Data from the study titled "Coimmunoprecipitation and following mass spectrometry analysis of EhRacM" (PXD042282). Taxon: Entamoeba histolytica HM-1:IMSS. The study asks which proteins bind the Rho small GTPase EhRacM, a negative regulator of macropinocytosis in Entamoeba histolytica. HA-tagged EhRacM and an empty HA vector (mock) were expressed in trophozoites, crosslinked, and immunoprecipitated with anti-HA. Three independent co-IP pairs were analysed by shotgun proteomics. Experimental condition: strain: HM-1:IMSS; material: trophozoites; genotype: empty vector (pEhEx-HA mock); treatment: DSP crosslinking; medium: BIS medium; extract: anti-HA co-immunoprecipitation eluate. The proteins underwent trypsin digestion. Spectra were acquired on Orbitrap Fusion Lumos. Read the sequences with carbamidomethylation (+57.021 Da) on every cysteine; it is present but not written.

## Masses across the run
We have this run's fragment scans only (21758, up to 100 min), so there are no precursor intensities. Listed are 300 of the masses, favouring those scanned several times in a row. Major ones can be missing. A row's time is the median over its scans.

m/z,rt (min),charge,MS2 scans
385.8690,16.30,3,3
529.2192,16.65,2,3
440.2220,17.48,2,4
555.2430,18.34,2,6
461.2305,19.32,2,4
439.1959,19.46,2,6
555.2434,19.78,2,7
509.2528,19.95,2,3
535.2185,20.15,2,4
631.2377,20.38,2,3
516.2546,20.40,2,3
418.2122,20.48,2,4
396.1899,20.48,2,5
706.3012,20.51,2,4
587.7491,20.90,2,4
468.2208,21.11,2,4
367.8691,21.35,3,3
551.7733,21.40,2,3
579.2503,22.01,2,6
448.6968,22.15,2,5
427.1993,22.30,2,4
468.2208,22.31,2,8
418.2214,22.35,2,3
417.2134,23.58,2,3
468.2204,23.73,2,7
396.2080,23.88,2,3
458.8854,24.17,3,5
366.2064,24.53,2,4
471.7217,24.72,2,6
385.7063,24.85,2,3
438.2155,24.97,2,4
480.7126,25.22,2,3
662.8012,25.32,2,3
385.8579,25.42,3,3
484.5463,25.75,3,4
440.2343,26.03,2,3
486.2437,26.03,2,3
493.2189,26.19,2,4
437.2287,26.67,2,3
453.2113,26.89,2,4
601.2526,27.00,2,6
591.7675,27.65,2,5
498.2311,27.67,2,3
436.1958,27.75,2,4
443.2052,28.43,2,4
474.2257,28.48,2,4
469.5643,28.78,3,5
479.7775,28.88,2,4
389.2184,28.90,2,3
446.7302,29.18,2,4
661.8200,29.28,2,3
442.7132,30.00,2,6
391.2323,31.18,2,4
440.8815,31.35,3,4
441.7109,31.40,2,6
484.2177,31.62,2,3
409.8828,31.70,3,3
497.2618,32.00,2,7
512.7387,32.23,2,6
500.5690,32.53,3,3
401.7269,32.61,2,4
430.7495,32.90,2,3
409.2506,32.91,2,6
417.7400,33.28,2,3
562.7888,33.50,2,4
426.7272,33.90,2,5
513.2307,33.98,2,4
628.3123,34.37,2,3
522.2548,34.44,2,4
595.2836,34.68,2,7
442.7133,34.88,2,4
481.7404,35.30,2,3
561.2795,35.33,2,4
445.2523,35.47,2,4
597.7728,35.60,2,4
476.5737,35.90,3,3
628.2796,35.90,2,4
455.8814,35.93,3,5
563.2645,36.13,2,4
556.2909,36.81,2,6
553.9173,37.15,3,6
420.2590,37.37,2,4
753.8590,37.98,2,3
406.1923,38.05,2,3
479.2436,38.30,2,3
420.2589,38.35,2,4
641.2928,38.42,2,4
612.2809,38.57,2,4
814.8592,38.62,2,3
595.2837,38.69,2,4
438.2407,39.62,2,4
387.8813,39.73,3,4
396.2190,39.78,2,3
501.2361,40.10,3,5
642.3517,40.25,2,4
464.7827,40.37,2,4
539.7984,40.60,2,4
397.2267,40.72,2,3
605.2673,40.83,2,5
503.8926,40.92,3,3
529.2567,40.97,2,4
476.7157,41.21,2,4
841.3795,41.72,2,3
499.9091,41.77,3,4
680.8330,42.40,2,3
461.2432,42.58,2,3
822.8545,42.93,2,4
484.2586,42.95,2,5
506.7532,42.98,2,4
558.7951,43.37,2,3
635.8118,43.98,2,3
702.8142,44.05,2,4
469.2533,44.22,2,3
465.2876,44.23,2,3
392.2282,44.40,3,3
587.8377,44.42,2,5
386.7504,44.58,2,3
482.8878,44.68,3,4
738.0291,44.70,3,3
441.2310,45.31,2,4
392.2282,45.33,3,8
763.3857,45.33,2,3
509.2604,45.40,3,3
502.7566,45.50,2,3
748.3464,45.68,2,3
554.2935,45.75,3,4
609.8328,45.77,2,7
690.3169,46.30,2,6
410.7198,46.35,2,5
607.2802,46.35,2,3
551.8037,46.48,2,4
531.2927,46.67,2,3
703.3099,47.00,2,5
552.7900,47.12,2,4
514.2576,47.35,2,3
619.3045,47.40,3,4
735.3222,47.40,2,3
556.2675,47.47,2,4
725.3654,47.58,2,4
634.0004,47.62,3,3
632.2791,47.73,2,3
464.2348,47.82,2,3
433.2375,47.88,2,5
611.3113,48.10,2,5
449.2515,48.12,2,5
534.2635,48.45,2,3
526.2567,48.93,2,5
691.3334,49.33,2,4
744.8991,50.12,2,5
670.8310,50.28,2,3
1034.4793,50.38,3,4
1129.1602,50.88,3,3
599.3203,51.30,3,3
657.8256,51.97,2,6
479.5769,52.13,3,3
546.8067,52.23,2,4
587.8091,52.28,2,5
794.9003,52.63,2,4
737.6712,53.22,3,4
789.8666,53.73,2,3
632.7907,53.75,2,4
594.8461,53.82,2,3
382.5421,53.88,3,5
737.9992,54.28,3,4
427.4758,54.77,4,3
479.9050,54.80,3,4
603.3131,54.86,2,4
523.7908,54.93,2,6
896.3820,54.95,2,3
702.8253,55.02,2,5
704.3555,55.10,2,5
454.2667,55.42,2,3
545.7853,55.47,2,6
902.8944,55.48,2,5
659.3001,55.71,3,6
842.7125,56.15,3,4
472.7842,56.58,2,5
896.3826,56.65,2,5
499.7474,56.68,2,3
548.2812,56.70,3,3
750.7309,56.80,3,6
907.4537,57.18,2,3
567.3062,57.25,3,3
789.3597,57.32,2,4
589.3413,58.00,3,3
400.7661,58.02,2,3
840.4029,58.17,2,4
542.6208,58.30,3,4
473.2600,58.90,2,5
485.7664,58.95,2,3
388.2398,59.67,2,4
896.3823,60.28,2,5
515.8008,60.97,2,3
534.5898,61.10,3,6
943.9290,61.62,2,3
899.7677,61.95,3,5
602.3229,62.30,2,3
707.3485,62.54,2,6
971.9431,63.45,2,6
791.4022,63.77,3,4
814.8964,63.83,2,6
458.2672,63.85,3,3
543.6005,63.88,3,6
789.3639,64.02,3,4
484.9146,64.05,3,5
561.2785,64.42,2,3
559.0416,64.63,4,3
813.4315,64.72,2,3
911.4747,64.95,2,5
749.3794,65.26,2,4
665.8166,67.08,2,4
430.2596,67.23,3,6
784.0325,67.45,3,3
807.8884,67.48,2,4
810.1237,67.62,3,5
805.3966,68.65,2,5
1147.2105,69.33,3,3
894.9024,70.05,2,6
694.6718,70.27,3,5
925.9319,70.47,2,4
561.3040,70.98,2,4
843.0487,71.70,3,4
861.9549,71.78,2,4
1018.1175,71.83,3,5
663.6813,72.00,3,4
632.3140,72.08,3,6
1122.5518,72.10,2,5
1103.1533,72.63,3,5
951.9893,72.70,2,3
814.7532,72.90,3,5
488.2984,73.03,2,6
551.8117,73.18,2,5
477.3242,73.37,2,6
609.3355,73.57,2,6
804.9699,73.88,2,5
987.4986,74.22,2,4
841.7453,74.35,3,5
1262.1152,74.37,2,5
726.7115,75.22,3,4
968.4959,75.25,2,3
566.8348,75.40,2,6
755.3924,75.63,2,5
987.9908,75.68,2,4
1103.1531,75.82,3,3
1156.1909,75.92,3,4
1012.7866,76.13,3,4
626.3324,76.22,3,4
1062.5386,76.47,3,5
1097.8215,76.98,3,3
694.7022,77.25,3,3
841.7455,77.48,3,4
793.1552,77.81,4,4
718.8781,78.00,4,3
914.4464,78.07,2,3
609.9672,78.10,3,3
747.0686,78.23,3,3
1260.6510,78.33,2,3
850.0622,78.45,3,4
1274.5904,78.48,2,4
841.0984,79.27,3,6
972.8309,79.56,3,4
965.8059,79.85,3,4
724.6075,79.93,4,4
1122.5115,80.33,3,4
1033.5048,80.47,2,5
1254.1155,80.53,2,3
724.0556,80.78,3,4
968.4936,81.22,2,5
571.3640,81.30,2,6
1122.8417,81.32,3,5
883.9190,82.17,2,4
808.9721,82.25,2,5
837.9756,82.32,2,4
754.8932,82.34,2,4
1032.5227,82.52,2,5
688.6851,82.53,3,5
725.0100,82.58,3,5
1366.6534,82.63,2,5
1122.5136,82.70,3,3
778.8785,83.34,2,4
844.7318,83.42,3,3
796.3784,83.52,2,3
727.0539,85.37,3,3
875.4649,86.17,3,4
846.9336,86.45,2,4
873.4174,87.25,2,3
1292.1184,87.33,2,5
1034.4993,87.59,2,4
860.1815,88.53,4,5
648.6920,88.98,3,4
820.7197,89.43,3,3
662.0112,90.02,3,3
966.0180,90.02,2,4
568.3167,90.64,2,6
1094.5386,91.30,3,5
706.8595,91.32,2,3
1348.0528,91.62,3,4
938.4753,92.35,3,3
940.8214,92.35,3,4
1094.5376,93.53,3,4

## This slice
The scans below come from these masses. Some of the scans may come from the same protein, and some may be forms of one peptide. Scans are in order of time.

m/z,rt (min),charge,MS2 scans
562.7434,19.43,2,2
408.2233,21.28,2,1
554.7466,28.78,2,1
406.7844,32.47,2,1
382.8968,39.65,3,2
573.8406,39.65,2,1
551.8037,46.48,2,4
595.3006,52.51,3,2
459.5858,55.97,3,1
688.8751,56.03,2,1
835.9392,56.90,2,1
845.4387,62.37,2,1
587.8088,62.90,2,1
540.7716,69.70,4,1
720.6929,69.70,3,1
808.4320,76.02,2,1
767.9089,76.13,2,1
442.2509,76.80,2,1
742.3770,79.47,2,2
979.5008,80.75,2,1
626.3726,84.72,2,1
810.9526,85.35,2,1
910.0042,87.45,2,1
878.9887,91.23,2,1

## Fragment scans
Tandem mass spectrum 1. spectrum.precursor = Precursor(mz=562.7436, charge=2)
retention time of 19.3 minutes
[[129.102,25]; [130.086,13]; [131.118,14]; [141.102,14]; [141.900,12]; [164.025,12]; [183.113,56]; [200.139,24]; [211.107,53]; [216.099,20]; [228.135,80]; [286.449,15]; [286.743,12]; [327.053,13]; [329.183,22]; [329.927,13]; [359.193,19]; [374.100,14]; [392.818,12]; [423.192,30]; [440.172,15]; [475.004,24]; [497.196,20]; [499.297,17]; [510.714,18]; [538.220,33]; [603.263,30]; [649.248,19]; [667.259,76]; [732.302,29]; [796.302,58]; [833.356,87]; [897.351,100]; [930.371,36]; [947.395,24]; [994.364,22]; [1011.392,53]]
Ions assigned:
129.102: y1-H2O+
130.086: y1-NH3+
200.139: a2+
211.107: b2-NH3+
216.099: internal NT
228.135: b2+
329.183: b3+
359.193: y3-CH4SO+
423.192: y3+
440.172: y7-H2O++
497.196: y8-H2O++
538.220: y4+
603.263: y5-CH4SO+
649.248: y5-H2O+
667.259: y5+
732.302: y6-CH4SO+
796.302: y6+
833.356: y7-CH4SO+
897.351: y7+
947.395: y8-CH4SO+
994.364: y8-NH3+
1011.392: y8+
Assignment: LNTEEDM(+15.99)EK
Assignment confidence: high, 99%
From: Rho GDP exchange inhibitor, putative (EHI_147570, C4M6L6)

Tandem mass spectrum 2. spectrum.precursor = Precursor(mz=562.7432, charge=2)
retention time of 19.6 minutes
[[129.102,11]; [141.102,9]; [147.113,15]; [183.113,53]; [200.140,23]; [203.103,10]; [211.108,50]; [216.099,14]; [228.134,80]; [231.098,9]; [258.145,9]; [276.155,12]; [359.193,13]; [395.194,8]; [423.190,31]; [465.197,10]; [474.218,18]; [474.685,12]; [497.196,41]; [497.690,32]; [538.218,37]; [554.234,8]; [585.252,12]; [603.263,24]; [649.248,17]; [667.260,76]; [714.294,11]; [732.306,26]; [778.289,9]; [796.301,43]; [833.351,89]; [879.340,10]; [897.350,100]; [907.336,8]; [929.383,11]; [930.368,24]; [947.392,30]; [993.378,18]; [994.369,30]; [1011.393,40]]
Same precursor as scan 1 and at about the same time. The peaks in common include that scan's b2+, y3+, y4+, y5+, y6+, y7+ and y8+.
Ions assigned:
129.102: y1-H2O+
147.113: y1+
200.140: a2+
203.103: internal TE-CO
211.108: b2-NH3+
216.099: internal NT
228.134: b2+
231.098: internal TE
258.145: y2-H2O+
276.155: y2+
359.193: y3-CH4SO+
423.190: y3+
474.218: y4-CH4SO+
497.196: y8-H2O++
497.690: y8-NH3++
538.218: y4+
554.234: precursor-NH3++
603.263: y5-CH4SO+
649.248: y5-H2O+
667.260: y5+
732.306: y6-CH4SO+
778.289: y6-H2O+
796.301: y6+
833.351: y7-CH4SO+
879.340: y7-H2O+
897.350: y7+
947.392: y8-CH4SO+
993.378: y8-H2O+
994.369: y8-NH3+
1011.393: y8+
Assignment: LNTEEDM(+15.99)EK
Assignment confidence: high, 99%
From: Rho GDP exchange inhibitor, putative (EHI_147570, C4M6L6)

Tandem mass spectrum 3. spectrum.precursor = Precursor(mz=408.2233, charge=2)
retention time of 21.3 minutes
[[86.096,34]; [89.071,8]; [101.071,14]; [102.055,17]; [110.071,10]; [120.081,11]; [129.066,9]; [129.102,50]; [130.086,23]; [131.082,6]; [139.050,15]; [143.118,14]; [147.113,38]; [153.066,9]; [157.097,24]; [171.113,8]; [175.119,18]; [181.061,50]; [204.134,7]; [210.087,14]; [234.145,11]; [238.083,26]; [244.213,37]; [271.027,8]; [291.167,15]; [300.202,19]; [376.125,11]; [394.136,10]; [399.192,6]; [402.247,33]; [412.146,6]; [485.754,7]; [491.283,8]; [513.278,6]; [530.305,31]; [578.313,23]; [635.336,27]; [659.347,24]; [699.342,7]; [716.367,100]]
Ions assigned:
86.096: Imm-L/I
101.071: Imm-Q
102.055: Imm-E
129.102: a2+
143.118: internal GI-CO
157.097: b2+
171.113: internal GI
175.119: y1+
402.247: y4+
513.278: y5-NH3+
530.305: y5+
659.347: y6+
699.342: y7-NH3+
716.367: y7+
Assignment: VGEQGGIR
Assignment confidence: high, 99%
From: TLDc domain-containing protein (EHI_125330, B1N3X0)

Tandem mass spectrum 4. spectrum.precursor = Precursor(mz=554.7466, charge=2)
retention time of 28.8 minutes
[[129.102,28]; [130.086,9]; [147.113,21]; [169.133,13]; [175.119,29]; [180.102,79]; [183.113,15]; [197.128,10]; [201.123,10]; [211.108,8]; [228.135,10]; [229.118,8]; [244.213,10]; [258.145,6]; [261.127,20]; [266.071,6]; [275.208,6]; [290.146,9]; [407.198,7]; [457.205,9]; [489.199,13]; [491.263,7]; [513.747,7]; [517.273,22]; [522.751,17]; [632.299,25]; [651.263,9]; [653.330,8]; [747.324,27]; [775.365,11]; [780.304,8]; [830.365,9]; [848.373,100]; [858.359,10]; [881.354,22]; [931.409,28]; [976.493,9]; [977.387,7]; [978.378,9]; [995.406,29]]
Against scan 2, the neutral mass is about 15.99 Da lighter. Recurring here: that scan's b2+ and y1+. Shifted by that mass: that scan's y3+ to 407.198, y5+ to 651.263, y6+ to 780.304, y7+ to 881.354, y8+ to 995.406.
Ions assigned:
129.102: y1-H2O+
130.086: y1-NH3+
147.113: y1+
211.108: b2-NH3+
228.135: b2+
258.145: y2-H2O+
407.198: y3+
489.199: y8-H2O++
651.263: y5+
780.304: y6+
881.354: y7+
977.387: y8-H2O+
978.378: y8-NH3+
995.406: y8+
Assignment: LNTEEDMEK
Assignment confidence: high, 99%
From: Rho GDP exchange inhibitor, putative (EHI_147570, C4M6L6)
Probable co-eluting peptide: IM(+15.99)TDDNIDR, charge 2, m/z 554.75; its peaks: y1+ 175.119, b2+ 261.127, y2+ 290.146, y4+ 517.273, y5+ 632.299, y6+ 747.324, y7+ 848.373

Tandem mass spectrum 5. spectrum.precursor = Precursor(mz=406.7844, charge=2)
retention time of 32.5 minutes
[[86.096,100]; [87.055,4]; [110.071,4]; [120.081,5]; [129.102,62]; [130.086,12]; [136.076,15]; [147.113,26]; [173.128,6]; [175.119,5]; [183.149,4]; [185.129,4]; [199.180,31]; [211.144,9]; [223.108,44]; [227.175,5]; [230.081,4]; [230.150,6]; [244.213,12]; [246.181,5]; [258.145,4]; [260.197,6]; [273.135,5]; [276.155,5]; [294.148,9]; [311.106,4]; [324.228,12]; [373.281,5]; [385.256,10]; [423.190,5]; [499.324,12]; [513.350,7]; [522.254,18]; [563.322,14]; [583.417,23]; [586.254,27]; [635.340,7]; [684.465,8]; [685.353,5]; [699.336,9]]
Ions assigned:
86.096: Imm-L/I
129.102: y1-H2O+
130.086: y1-NH3+
147.113: y1+
230.150: b2+
260.197: y2+
324.228: internal PII
373.281: y3+
583.417: y5+
684.465: y6+
Assignment: KTPIIIK
Assignment confidence: high, 99%
From: Rho GDP exchange inhibitor, putative (EHI_147570, C4M6L6)

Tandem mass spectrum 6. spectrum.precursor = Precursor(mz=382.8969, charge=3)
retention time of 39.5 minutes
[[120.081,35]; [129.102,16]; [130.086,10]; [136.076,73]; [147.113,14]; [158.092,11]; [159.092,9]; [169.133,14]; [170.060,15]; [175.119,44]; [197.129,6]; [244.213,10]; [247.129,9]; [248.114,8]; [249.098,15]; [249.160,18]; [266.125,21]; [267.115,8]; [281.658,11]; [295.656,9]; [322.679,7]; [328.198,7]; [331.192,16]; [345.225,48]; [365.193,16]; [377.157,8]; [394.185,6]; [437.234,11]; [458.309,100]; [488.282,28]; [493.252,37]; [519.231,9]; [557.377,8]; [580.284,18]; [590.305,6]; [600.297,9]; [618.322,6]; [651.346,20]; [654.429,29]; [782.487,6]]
Ions assigned:
158.092: y1-NH3+
169.133: internal PV-CO
175.119: y1+
197.129: internal PV
247.129: b4++
266.125: internal QH
295.656: b5++
328.198: y3-NH3+
345.225: y3+
365.193: b3+
394.185: internal QHQ
458.309: y4+
493.252: b4+
557.377: y5+
590.305: b5+
654.429: y6+
782.487: y7+
Assignment: VQHQPVLGLR
Assignment confidence: high, 99%
From: Rho GDP exchange inhibitor, putative (EHI_147570, C4M6L6)

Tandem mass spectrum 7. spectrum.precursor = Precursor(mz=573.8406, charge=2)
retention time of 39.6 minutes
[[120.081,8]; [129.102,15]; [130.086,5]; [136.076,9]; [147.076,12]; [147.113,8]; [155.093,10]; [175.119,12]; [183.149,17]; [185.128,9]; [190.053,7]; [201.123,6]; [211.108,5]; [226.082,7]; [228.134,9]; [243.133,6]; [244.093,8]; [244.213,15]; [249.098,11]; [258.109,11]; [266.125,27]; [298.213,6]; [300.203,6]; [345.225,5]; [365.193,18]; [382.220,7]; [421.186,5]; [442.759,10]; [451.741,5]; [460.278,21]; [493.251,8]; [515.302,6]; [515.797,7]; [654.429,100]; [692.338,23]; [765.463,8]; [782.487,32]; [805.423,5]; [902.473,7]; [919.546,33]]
The same neutral mass as scan 6, at another charge and at about the same time. Shared peaks include that scan's b3+, b4+, y1+, y3+, y6+ and y7+.
Ions assigned:
175.119: y1+
211.108: b2-NH3+
228.134: b2+
266.125: internal QH
345.225: y3+
365.193: b3+
460.278: y8++
493.251: b4+
515.797: y9-NH3++
654.429: y6+
765.463: y7-NH3+
782.487: y7+
919.546: y8+
Assignment: VQHQPVLGLR
Assignment confidence: high, 99%
From: Rho GDP exchange inhibitor, putative (EHI_147570, C4M6L6)

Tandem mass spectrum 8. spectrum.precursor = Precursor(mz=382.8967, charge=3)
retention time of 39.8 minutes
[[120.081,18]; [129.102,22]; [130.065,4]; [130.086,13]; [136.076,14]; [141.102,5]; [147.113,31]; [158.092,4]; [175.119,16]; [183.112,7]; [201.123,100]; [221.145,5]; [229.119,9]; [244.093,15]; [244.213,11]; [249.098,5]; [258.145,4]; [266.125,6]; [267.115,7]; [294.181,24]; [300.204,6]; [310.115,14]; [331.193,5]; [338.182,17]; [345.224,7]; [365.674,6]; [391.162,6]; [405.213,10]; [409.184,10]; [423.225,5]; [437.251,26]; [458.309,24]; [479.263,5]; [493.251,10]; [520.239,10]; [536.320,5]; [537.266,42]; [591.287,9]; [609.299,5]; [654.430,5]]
The same precursor as scan 6 and at about the same time. Recurring here: that scan's b4+, y1+, y3+, y4+ and y6+.
Ions assigned:
158.092: y1-NH3+
175.119: y1+
221.145: y4-NH3++
345.224: y3+
458.309: y4+
493.251: b4+
654.430: y6+
Assignment: VQHQPVLGLR
Assignment confidence: fairly high, 90%
From: Rho GDP exchange inhibitor, putative (EHI_147570, C4M6L6)
Probable co-eluting peptide: DGHVVTVVYR, charge 3, m/z 382.21; its peaks: b3+ 310.115, y2+ 338.182, b4+ 409.184, y3+ 437.251, y4+ 536.320, b6+ 609.299

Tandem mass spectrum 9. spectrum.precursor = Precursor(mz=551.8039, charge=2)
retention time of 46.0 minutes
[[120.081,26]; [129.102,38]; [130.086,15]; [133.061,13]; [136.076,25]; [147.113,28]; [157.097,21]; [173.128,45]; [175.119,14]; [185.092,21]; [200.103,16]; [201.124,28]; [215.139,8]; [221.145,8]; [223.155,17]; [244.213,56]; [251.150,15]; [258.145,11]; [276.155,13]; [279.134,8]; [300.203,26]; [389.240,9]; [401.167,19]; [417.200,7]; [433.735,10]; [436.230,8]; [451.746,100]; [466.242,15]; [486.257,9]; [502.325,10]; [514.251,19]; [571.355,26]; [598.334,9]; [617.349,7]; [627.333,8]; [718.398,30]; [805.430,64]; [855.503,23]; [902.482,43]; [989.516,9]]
Ions assigned:
129.102: y1-H2O+
130.086: y1-NH3+
147.113: y1+
157.097: internal SP-CO
173.128: a2+
185.092: internal SP
201.124: b2+
258.145: y2-H2O+
276.155: y2+
389.240: y3+
401.167: internal PSTD
417.200: internal STDI
451.746: y8++
486.257: b5+
502.325: y4+
514.251: internal PSTDI
617.349: y5+
627.333: internal PSTDII
718.398: y6+
805.430: y7+
902.482: y8+
989.516: y9+
Assignment: LSPSTDIIEK
Assignment confidence: high, 99%
From: Dolichyl-diphosphooligosaccharide--protein glycosyltransferase 48 kDa subunit (EHI_183010, C4LV77)

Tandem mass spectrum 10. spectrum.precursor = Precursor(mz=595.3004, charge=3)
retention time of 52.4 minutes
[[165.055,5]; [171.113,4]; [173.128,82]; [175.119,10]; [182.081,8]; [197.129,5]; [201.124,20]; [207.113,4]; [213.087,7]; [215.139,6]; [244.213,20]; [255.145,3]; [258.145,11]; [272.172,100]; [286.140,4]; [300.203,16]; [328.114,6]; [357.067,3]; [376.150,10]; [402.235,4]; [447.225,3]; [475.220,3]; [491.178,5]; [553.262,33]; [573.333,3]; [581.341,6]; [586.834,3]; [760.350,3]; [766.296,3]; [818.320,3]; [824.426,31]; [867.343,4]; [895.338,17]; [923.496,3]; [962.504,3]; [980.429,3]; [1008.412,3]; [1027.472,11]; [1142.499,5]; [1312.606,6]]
Ions assigned:
171.113: internal LG
173.128: a2+
175.119: y1+
197.129: internal VP
201.124: b2+
213.087: internal DP
255.145: y2-NH3+
258.145: b3+
272.172: y2+
286.140: internal GID
328.114: internal DPD
376.150: internal PDY
475.220: internal PDYV
491.178: internal DPDY
553.262: internal PPKDD
824.426: y7+
923.496: y8+
Assignment: SLGIDPDYVPPKDDPR
Assignment confidence: fairly high, 90%
From: Rho GDP exchange inhibitor, putative (EHI_147570, C4M6L6)

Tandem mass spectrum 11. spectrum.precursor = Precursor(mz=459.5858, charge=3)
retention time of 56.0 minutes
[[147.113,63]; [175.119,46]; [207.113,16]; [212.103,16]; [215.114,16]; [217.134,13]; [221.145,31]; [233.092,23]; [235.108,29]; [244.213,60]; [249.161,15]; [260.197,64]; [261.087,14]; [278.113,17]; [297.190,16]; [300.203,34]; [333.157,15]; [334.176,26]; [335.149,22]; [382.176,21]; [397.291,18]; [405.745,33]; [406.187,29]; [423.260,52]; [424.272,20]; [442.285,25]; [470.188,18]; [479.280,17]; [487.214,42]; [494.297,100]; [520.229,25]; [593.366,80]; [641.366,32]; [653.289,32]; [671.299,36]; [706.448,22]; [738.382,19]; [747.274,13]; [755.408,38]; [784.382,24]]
Ions assigned:
147.113: y1+
235.108: b4-H2O++
260.197: y2+
334.176: internal VAY
423.260: y3+
470.188: b4-NH3+
487.214: b4+
494.297: y4+
593.366: y5+
653.289: b6-H2O+
671.299: b6+
706.448: y6+
784.382: b7+
Assignment: NEKDPSLVAYLK
Assignment confidence: high, 99%
From: Rho GDP exchange inhibitor, putative (EHI_147570, C4M6L6)

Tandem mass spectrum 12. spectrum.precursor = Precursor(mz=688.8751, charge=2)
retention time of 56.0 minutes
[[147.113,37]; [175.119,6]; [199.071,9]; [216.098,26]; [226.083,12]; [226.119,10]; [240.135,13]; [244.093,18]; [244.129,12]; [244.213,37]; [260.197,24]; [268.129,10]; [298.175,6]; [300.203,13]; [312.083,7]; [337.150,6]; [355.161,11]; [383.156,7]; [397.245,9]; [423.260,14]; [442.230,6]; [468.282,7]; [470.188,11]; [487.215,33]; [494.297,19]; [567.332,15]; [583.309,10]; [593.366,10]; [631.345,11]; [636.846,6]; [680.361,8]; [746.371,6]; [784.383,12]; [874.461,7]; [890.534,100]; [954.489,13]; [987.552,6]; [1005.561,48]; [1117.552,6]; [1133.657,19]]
The same neutral mass as scan 11, at another charge and at about the same time. Recurring here: that scan's b4+, b7+, y1+, y2+, y3+, y4+ and y5+.
Ions assigned:
147.113: y1+
216.098: a2+
226.083: b2-H2O+
244.093: b2+
244.129: internal KD
260.197: y2+
298.175: internal PSL
355.161: b3-NH3+
397.245: y7++
423.260: y3+
442.230: b8++
468.282: internal PSLVA
470.188: b4-NH3+
487.215: b4+
494.297: y4+
567.332: y10++
593.366: y5+
631.345: internal PSLVAY
680.361: precursor-NH3++
784.383: b7+
890.534: y8+
954.489: b9+
987.552: y9-H2O+
1005.561: y9+
1117.552: b10+
1133.657: y10+
Assignment: NEKDPSLVAYLK
Assignment confidence: high, 99%
From: Rho GDP exchange inhibitor, putative (EHI_147570, C4M6L6)

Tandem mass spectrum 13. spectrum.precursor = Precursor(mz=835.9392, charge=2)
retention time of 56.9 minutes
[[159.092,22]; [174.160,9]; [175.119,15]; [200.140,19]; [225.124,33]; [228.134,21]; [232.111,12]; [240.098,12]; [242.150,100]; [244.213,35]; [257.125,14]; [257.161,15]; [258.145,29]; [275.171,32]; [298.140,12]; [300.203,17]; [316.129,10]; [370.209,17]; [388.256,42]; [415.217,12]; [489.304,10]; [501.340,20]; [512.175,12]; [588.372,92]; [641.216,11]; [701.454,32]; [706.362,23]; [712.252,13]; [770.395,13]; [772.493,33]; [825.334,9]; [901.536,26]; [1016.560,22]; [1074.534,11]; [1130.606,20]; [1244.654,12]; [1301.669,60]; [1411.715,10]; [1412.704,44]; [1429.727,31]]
Ions assigned:
225.124: b2-NH3+
242.150: b2+
257.125: internal QQ
257.161: y2-H2O+
258.145: y2-NH3+
275.171: y2+
370.209: b3+
388.256: y3+
501.340: y4+
588.372: y5+
701.454: y6+
706.362: y13-H2O++
770.395: y14-H2O++
772.493: y7+
901.536: y8+
1016.560: y9+
1130.606: y10+
1244.654: y11+
1301.669: y12+
1411.715: y13-H2O+
1412.704: y13-NH3+
1429.727: y13+
Assignment: IQQGNNDEAISLLQK
Assignment confidence: high, 99%
From: ER membrane protein complex subunit 2 (EHI_153660, C4LSE8)

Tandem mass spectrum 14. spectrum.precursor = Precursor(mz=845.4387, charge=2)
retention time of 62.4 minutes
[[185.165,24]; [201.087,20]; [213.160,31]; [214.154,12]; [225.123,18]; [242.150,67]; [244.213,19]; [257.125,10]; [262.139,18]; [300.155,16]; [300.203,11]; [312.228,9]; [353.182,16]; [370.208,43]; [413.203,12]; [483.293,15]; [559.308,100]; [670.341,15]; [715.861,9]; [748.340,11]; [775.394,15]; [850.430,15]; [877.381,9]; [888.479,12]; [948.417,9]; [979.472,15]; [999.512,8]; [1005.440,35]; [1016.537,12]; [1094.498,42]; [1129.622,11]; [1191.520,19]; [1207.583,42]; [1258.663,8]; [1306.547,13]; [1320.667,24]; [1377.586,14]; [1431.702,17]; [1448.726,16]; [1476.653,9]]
Ions assigned:
214.154: a2+
225.123: b2-NH3+
242.150: b2+
257.125: internal QQ
262.139: y2+
353.182: b3-NH3+
370.208: b3+
413.203: internal PSID
483.293: b4+
559.308: y5+
670.341: y6-NH3+
715.861: y12-H2O++
850.430: y7+
979.472: y8+
1094.498: y9+
1207.583: y10+
1320.667: y11+
1431.702: y12-NH3+
1448.726: y12+
Assignment: LQQLLDEYQPSIDK
Assignment confidence: high, 99%
From: ER membrane protein complex subunit 2 (EHI_153660, C4LSE8)
Probable co-eluting peptide: VIVADWGAEACGDAVR, charge 2, m/z 844.91; its peaks: b2+ 213.160, b3+ 312.228, y7+ 748.340, y8+ 877.381, y9+ 948.417, y10+ 1005.440, y11+ 1191.520, y12+ 1306.547, y13+ 1377.586, y14+ 1476.653

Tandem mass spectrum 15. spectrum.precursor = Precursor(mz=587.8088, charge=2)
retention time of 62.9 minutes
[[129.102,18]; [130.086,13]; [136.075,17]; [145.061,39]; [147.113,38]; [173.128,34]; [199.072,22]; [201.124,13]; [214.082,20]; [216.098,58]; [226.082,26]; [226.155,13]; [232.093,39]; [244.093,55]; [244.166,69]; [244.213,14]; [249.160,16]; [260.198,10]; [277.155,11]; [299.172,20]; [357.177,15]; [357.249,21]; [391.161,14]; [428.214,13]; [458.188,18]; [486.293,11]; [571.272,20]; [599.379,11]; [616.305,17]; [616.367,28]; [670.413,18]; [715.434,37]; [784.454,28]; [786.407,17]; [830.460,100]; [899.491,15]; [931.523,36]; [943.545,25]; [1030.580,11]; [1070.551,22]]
Ions assigned:
129.102: y1-H2O+
130.086: y1-NH3+
147.113: y1+
216.098: a2+
226.082: b2-H2O+
226.155: y2-H2O+
244.093: b2+
244.166: y2+
299.172: internal NAL
357.249: y3+
391.161: b3+
428.214: internal NALE
486.293: y4+
599.379: y5+
670.413: y6+
784.454: y7+
931.523: y8+
Assignment: NEFNALELPK
Assignment confidence: high, 99%
From: Rho GDP exchange inhibitor, putative (EHI_147570, C4M6L6)

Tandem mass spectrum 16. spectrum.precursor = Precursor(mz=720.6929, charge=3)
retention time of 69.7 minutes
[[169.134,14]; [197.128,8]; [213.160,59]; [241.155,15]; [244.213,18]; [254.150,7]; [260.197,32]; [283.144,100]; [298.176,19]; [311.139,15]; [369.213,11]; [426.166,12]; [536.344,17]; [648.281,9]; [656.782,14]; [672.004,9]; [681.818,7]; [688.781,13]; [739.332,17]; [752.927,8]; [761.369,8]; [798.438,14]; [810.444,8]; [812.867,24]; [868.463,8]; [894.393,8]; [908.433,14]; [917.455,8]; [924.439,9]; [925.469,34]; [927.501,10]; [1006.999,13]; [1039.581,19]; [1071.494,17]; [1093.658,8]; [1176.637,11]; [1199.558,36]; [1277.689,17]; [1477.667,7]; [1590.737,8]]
Ions assigned:
260.197: y2+
283.144: a2+
311.139: b2+
426.166: b3+
536.344: y4+
681.818: b11++
752.927: y12++
798.438: y6+
810.444: y13++
812.867: b13++
894.393: b14++
925.469: y15++
1006.999: y16++
1039.581: y8+
1176.637: y9+
1277.689: y10+
Assignment: FYDDDKVTHLQFDYLIK
Assignment confidence: high, 99%
From: Rho GDP exchange inhibitor, putative (EHI_147570, C4M6L6)

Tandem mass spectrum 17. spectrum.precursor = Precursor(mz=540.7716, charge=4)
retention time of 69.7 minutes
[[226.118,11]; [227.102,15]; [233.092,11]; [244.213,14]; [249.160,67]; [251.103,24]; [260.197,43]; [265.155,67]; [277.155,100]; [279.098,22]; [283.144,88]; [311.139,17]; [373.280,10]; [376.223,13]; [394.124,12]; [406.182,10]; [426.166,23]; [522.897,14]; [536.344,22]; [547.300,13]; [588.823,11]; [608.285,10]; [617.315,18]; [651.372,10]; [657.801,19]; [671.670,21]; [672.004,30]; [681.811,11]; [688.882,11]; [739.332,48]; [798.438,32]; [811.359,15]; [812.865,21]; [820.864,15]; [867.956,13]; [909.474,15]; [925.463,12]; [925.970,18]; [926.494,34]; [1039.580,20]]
Same neutral mass as scan 16, at another charge and at about the same time. The peaks in common include that scan's b2+, b3+, b13++, y2+, y4+, y6+, y8+ and y15++.
Ions assigned:
249.160: internal YL-CO
251.103: internal YD-CO
260.197: y2+
277.155: internal YL
279.098: internal YD
283.144: a2+
311.139: b2+
373.280: y3+
394.124: internal YDD
426.166: b3+
536.344: y4+
588.823: y9++
617.315: y15+++
651.372: y5+
671.670: y16+++
672.004: y16+++ 13C
688.882: y11++
798.438: y6+
812.865: b13++
867.956: y14++
909.474: y7-NH3+
925.463: y15++
925.970: y15++ 13C
926.494: y7+
1039.580: y8+
Assignment: FYDDDKVTHLQFDYLIK
Assignment confidence: high, 99%
From: Rho GDP exchange inhibitor, putative (EHI_147570, C4M6L6)

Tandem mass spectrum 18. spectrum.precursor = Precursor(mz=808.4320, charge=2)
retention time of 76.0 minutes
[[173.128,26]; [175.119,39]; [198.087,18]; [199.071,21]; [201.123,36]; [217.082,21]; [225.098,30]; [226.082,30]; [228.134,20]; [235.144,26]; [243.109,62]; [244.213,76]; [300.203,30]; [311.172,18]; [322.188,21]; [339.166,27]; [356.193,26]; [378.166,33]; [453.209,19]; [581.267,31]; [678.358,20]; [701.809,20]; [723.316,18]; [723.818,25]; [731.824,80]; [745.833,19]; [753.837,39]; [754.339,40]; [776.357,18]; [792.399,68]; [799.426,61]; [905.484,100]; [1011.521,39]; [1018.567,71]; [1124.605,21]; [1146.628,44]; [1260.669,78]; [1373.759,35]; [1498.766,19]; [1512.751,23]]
Ions assigned:
175.119: y1+
225.098: b2-H2O+
226.082: b2-NH3+
228.134: internal NL
243.109: b2+
322.188: y2+
339.166: b3-NH3+
356.193: b3+
453.209: b4-NH3+
581.267: b5-NH3+
678.358: y5+
792.399: y6+
799.426: precursor-H2O++
905.484: y7+
1018.567: y8+
1146.628: y9+
1260.669: y10+
1373.759: y11+
Assignment: QNLNQLLNNEIFR
Assignment confidence: high, 99%
From: Ubiquitin-like domain-containing protein (EHI_119350, C4M4Y3)

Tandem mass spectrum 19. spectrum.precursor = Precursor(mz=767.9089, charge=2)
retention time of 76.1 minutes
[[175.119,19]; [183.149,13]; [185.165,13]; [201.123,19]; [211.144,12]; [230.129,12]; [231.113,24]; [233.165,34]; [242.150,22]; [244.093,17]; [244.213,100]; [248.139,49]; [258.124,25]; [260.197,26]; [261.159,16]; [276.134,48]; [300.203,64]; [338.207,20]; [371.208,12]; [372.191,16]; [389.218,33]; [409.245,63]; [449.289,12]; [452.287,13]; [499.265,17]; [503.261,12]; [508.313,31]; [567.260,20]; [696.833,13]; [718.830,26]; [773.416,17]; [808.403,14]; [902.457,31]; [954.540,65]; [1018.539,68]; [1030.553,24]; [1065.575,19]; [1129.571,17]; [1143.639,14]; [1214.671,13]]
Ions assigned:
248.139: a2+
258.124: b2-H2O+
276.134: b2+
371.208: b3-H2O+
372.191: b3-NH3+
389.218: b3+
452.287: internal IQPL
499.265: b4-H2O+
503.261: y4-CH4SO+
567.260: y4+
808.403: y6+
954.540: y8-CH4SO+
1018.539: y8+
1129.571: y9-NH3+
Assignment: QFIQPLLQWSM(+15.99)K
Assignment confidence: fairly high, 90%
From: Dolichyl-diphosphooligosaccharide--protein glycosyltransferase 48 kDa subunit (EHI_183010, C4LV77)

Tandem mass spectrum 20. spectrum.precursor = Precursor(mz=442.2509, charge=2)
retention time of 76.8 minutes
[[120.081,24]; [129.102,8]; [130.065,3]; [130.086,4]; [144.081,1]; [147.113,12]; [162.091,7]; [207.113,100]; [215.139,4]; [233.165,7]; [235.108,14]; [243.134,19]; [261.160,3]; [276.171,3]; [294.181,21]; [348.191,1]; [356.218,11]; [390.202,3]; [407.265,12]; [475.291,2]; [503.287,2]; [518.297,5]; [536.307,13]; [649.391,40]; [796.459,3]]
Ions assigned:
120.081: Imm-F
129.102: y1-H2O+
130.086: y1-NH3+
147.113: y1+
207.113: a2+
215.139: internal LE-CO
233.165: internal FL-CO
235.108: b2+
243.134: internal LE
261.160: internal FL
276.171: y2-H2O+
294.181: y2+
348.191: b3+
356.218: internal LEL
390.202: internal FLE
407.265: y3+
503.287: internal FLEL
518.297: y4-H2O+
536.307: y4+
649.391: y5+
796.459: y6+
Assignment: SFLELFK
Assignment confidence: high, 99%
From: Dolichyl-diphosphooligosaccharide--protein glycosyltransferase 48 kDa subunit (EHI_183010, C4LV77)

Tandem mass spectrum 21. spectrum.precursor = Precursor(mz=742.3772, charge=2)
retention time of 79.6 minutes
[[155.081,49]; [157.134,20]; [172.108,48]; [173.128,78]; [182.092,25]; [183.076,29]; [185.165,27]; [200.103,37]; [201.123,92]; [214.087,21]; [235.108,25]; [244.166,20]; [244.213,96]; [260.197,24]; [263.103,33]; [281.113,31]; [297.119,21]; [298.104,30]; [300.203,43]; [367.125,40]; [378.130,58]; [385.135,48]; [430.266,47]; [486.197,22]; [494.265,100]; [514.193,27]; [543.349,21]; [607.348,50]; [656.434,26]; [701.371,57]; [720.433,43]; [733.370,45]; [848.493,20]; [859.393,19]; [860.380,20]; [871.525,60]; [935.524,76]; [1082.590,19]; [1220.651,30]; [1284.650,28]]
Ions assigned:
172.108: a2+
173.128: internal IS-CO
182.092: b2-H2O+
183.076: b2-NH3+
200.103: b2+
201.123: internal IS
235.108: internal SF
260.197: y2+
297.119: b3-H2O+
298.104: b3-NH3+
385.135: b4-NH3+
430.266: y4-CH4SO+
494.265: y4+
543.349: y5-CH4SO+
607.348: y5+
656.434: y6-CH4SO+
720.433: y6+
733.370: precursor-H2O++
848.493: y7+
859.393: b8-H2O+
860.380: b8-NH3+
871.525: y8-CH4SO+
935.524: y8+
1082.590: y9+
1220.651: y11-CH4SO+
1284.650: y11+
Assignment: QADSFSQLISM(+15.99)LK
Assignment confidence: high, 99%
From: Dolichyl-diphosphooligosaccharide--protein glycosyltransferase 48 kDa subunit (EHI_183010, C4LV77)

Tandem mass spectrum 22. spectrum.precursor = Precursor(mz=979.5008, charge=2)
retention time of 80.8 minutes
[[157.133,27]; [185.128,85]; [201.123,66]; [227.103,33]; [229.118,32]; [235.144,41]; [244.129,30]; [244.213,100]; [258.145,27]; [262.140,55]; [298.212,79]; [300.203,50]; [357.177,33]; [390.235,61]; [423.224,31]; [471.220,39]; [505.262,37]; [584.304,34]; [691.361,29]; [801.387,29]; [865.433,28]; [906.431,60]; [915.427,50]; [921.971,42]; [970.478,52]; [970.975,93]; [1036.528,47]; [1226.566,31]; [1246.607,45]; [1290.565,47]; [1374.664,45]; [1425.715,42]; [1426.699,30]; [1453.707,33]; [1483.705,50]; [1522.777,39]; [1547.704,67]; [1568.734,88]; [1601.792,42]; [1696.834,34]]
Ions assigned:
157.133: a2+
185.128: b2+
258.145: y2-H2O+
298.212: b3+
423.224: y3+
915.427: y7+
1226.566: y10-CH4SO+
1290.565: y10+
1483.705: y13-CH4SO+
1547.704: y13+
Assignment: LAILGSIDM(+15.99)LNNTYFEK
Assignment confidence: fairly high, 90%
From: Dolichyl-diphosphooligosaccharide--protein glycosyltransferase 48 kDa subunit (EHI_183010, C4LV77)

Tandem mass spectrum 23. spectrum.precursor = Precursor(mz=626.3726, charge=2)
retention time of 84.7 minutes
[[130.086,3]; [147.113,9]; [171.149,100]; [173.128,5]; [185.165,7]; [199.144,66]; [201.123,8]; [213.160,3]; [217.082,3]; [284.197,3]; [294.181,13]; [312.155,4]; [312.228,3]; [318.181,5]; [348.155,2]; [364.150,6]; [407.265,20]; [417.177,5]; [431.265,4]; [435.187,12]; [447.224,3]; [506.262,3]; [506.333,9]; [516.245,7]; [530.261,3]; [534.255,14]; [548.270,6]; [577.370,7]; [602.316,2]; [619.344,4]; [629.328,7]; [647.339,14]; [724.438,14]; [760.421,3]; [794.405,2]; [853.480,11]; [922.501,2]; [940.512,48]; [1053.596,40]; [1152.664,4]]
Ions assigned:
130.086: y1-NH3+
147.113: y1+
171.149: a2+
173.128: internal IS-CO
185.165: internal VI-CO
199.144: b2+
201.123: internal IS
213.160: internal VI
217.082: internal SE
284.197: internal AVL
294.181: y2+
312.228: b3+
318.181: internal FAV
348.155: internal EFA
364.150: internal SEF
407.265: y3+
431.265: internal FAVL
435.187: internal SEFA
447.224: internal EFAV
506.333: y4+
577.370: y5+
724.438: y6+
853.480: y7+
922.501: y8-H2O+
940.512: y8+
1053.596: y9+
1152.664: y10+
Assignment: VVISEFAVLFK
Assignment confidence: high, 99%
From: Rho GDP exchange inhibitor, putative (EHI_147570, C4M6L6)

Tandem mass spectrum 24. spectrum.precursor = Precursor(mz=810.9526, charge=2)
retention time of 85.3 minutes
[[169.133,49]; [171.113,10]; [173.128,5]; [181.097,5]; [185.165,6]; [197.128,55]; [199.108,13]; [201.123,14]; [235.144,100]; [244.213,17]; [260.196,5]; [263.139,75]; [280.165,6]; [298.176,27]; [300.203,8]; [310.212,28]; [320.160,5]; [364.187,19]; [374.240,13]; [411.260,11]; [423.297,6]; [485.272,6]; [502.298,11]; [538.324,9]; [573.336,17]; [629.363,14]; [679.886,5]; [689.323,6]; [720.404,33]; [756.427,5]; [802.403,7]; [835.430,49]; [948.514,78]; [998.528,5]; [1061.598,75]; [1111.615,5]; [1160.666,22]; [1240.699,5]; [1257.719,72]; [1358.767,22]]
Ions assigned:
169.133: internal PV-CO
171.113: internal TP-CO
173.128: internal VT-CO
181.097: internal TP-H2O
197.128: internal PV
199.108: internal TP
201.123: internal VT
235.144: a2+
260.196: y2+
263.139: b2+
280.165: internal VTP-H2O
298.176: internal VTP
310.212: internal PVI
364.187: b3+
374.240: y3+
411.260: internal TPVI
423.297: internal PVIL
485.272: y4-NH3+
502.298: y4+
538.324: internal PVILD
573.336: y5+
629.363: y11++
679.886: y12++
720.404: y6+
835.430: y7+
948.514: y8+
1061.598: y9+
1160.666: y10+
1240.699: y11-NH3+
1257.719: y11+
1358.767: y12+
Assignment: YVTPVILDFAQNLK
Assignment confidence: high, 99%
From: Dolichyl-diphosphooligosaccharide--protein glycosyltransferase 48 kDa subunit (EHI_183010, C4LV77)

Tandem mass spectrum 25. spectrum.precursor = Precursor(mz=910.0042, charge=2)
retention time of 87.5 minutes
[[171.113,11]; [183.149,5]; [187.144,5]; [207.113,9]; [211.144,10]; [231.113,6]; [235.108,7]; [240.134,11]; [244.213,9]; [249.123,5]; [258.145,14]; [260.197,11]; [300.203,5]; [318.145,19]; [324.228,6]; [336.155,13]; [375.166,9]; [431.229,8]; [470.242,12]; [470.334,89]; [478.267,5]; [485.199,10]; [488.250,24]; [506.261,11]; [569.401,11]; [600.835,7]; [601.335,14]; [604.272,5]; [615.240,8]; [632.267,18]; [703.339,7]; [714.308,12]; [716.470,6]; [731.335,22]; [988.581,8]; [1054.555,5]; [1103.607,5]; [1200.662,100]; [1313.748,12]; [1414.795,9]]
Ions assigned:
171.113: b2+
183.149: internal LP-CO
207.113: internal SF-CO
211.144: internal LP
231.113: internal FT-H2O
235.108: internal SF
240.134: b3-H2O+
249.123: internal FT
258.145: b3+
260.197: y2+
318.145: internal SFT-H2O
324.228: internal PLL
336.155: internal SFT
470.334: y4+
478.267: a5+
485.199: internal PDSNA
488.250: b5-H2O+
506.261: b5+
569.401: y5+
600.835: y11++
601.335: b6-H2O+
632.267: internal PDSNAF
716.470: y6+
988.581: y9+
1103.607: y10+
1200.662: y11+
1313.748: y12+
1414.795: y13+
Assignment: GISFTLPDSNAFVPLLK
Assignment confidence: high, 99%
From: Dolichyl-diphosphooligosaccharide--protein glycosyltransferase 48 kDa subunit (EHI_183010, C4LV77)

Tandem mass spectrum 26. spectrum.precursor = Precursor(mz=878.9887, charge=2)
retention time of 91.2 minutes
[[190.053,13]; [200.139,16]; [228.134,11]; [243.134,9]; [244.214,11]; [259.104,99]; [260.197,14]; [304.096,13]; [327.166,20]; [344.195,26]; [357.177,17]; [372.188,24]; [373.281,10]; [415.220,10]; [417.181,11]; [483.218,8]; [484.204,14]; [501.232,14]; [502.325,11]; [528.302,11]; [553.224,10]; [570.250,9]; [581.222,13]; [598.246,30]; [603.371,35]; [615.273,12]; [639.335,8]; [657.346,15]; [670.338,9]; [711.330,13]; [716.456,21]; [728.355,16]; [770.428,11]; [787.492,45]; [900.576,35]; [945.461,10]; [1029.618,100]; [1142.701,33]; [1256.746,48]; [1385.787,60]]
Ions assigned:
200.139: internal NI-CO
228.134: internal NI
243.134: internal IE
259.104: b3+
260.197: y2+
344.195: a4+
357.177: internal NIE
372.188: b4+
373.281: y3+
415.220: internal AITE
483.218: b5-H2O+
484.204: b5-NH3+
501.232: b5+
502.325: y4+
598.246: b6-NH3+
603.371: y5+
615.273: b6+
711.330: b7-NH3+
716.456: y6+
728.355: b7+
787.492: y7+
900.576: y8+
1029.618: y9+
1142.701: y10+
1256.746: y11+
1385.787: y12+
Assignment: SGNIENIEIAITEILK
Assignment confidence: high, 99%
From: ER membrane protein complex subunit 2 (EHI_153660, C4LSE8)

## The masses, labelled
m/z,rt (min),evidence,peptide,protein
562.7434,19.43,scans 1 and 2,LNTEEDM(+15.99)EK,"Rho GDP exchange inhibitor, putative (C4M6L6)"
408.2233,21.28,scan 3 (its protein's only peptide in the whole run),VGEQGGIR,TLDc domain-containing protein (B1N3X0) (rests on one peptide)
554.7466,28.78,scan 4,LNTEEDMEK,"Rho GDP exchange inhibitor, putative (C4M6L6)"
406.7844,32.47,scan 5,KTPIIIK,"Rho GDP exchange inhibitor, putative (C4M6L6)"
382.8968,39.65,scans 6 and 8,VQHQPVLGLR,"Rho GDP exchange inhibitor, putative (C4M6L6)"
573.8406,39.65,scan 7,VQHQPVLGLR,"Rho GDP exchange inhibitor, putative (C4M6L6)"
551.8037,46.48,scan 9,LSPSTDIIEK,Dolichyl-diphosphooligosaccharide--protein glycosyltransferase 48 kDa subunit (C4LV77)
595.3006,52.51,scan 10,SLGIDPDYVPPKDDPR,"Rho GDP exchange inhibitor, putative (C4M6L6)"
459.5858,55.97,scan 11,NEKDPSLVAYLK,"Rho GDP exchange inhibitor, putative (C4M6L6)"
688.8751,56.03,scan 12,NEKDPSLVAYLK,"Rho GDP exchange inhibitor, putative (C4M6L6)"
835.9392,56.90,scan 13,IQQGNNDEAISLLQK,ER membrane protein complex subunit 2 (C4LSE8)
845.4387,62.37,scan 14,LQQLLDEYQPSIDK,ER membrane protein complex subunit 2 (C4LSE8)
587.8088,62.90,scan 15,NEFNALELPK,"Rho GDP exchange inhibitor, putative (C4M6L6)"
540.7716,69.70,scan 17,FYDDDKVTHLQFDYLIK,"Rho GDP exchange inhibitor, putative (C4M6L6)"
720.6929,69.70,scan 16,FYDDDKVTHLQFDYLIK,"Rho GDP exchange inhibitor, putative (C4M6L6)"
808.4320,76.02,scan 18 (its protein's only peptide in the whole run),QNLNQLLNNEIFR,Ubiquitin-like domain-containing protein (C4M4Y3) (rests on one peptide)
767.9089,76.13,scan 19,QFIQPLLQWSM(+15.99)K,Dolichyl-diphosphooligosaccharide--protein glycosyltransferase 48 kDa subunit (C4LV77)
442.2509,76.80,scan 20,SFLELFK,Dolichyl-diphosphooligosaccharide--protein glycosyltransferase 48 kDa subunit (C4LV77)
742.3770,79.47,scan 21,QADSFSQLISM(+15.99)LK,Dolichyl-diphosphooligosaccharide--protein glycosyltransferase 48 kDa subunit (C4LV77)
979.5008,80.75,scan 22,LAILGSIDM(+15.99)LNNTYFEK,Dolichyl-diphosphooligosaccharide--protein glycosyltransferase 48 kDa subunit (C4LV77)
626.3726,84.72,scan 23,VVISEFAVLFK,"Rho GDP exchange inhibitor, putative (C4M6L6)"
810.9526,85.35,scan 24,YVTPVILDFAQNLK,Dolichyl-diphosphooligosaccharide--protein glycosyltransferase 48 kDa subunit (C4LV77)
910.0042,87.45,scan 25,GISFTLPDSNAFVPLLK,Dolichyl-diphosphooligosaccharide--protein glycosyltransferase 48 kDa subunit (C4LV77)
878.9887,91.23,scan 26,SGNIENIEIAITEILK,ER membrane protein complex subunit 2 (C4LSE8)

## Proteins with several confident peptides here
- Scans 1, 2, 4, 5, 6, 7, 8, 10, 11, 12, 15, 16, 17 and 23: 8 peptides of Rho GDP exchange inhibitor, putative (EHI_147570, C4M6L6). These scans cover residues 9-36, 38-48, 57-65, 68-74, 87-96, 122-131 and 153-169 of its 175 residues.
- Scans 9, 19, 20, 21, 22, 24 and 25: 7 peptides of Dolichyl-diphosphooligosaccharide--protein glycosyltransferase 48 kDa subunit (EHI_183010, C4LV77). These scans cover residues 31-43, 112-118, 121-130, 149-165, 184-200, 203-214 and 275-288 of its 376 residues.
- Scans 13, 14 and 26: 3 peptides of ER membrane protein complex subunit 2 (EHI_153660, C4LSE8). These scans cover residues 10-25, 42-56 and 160-173 of its 179 residues.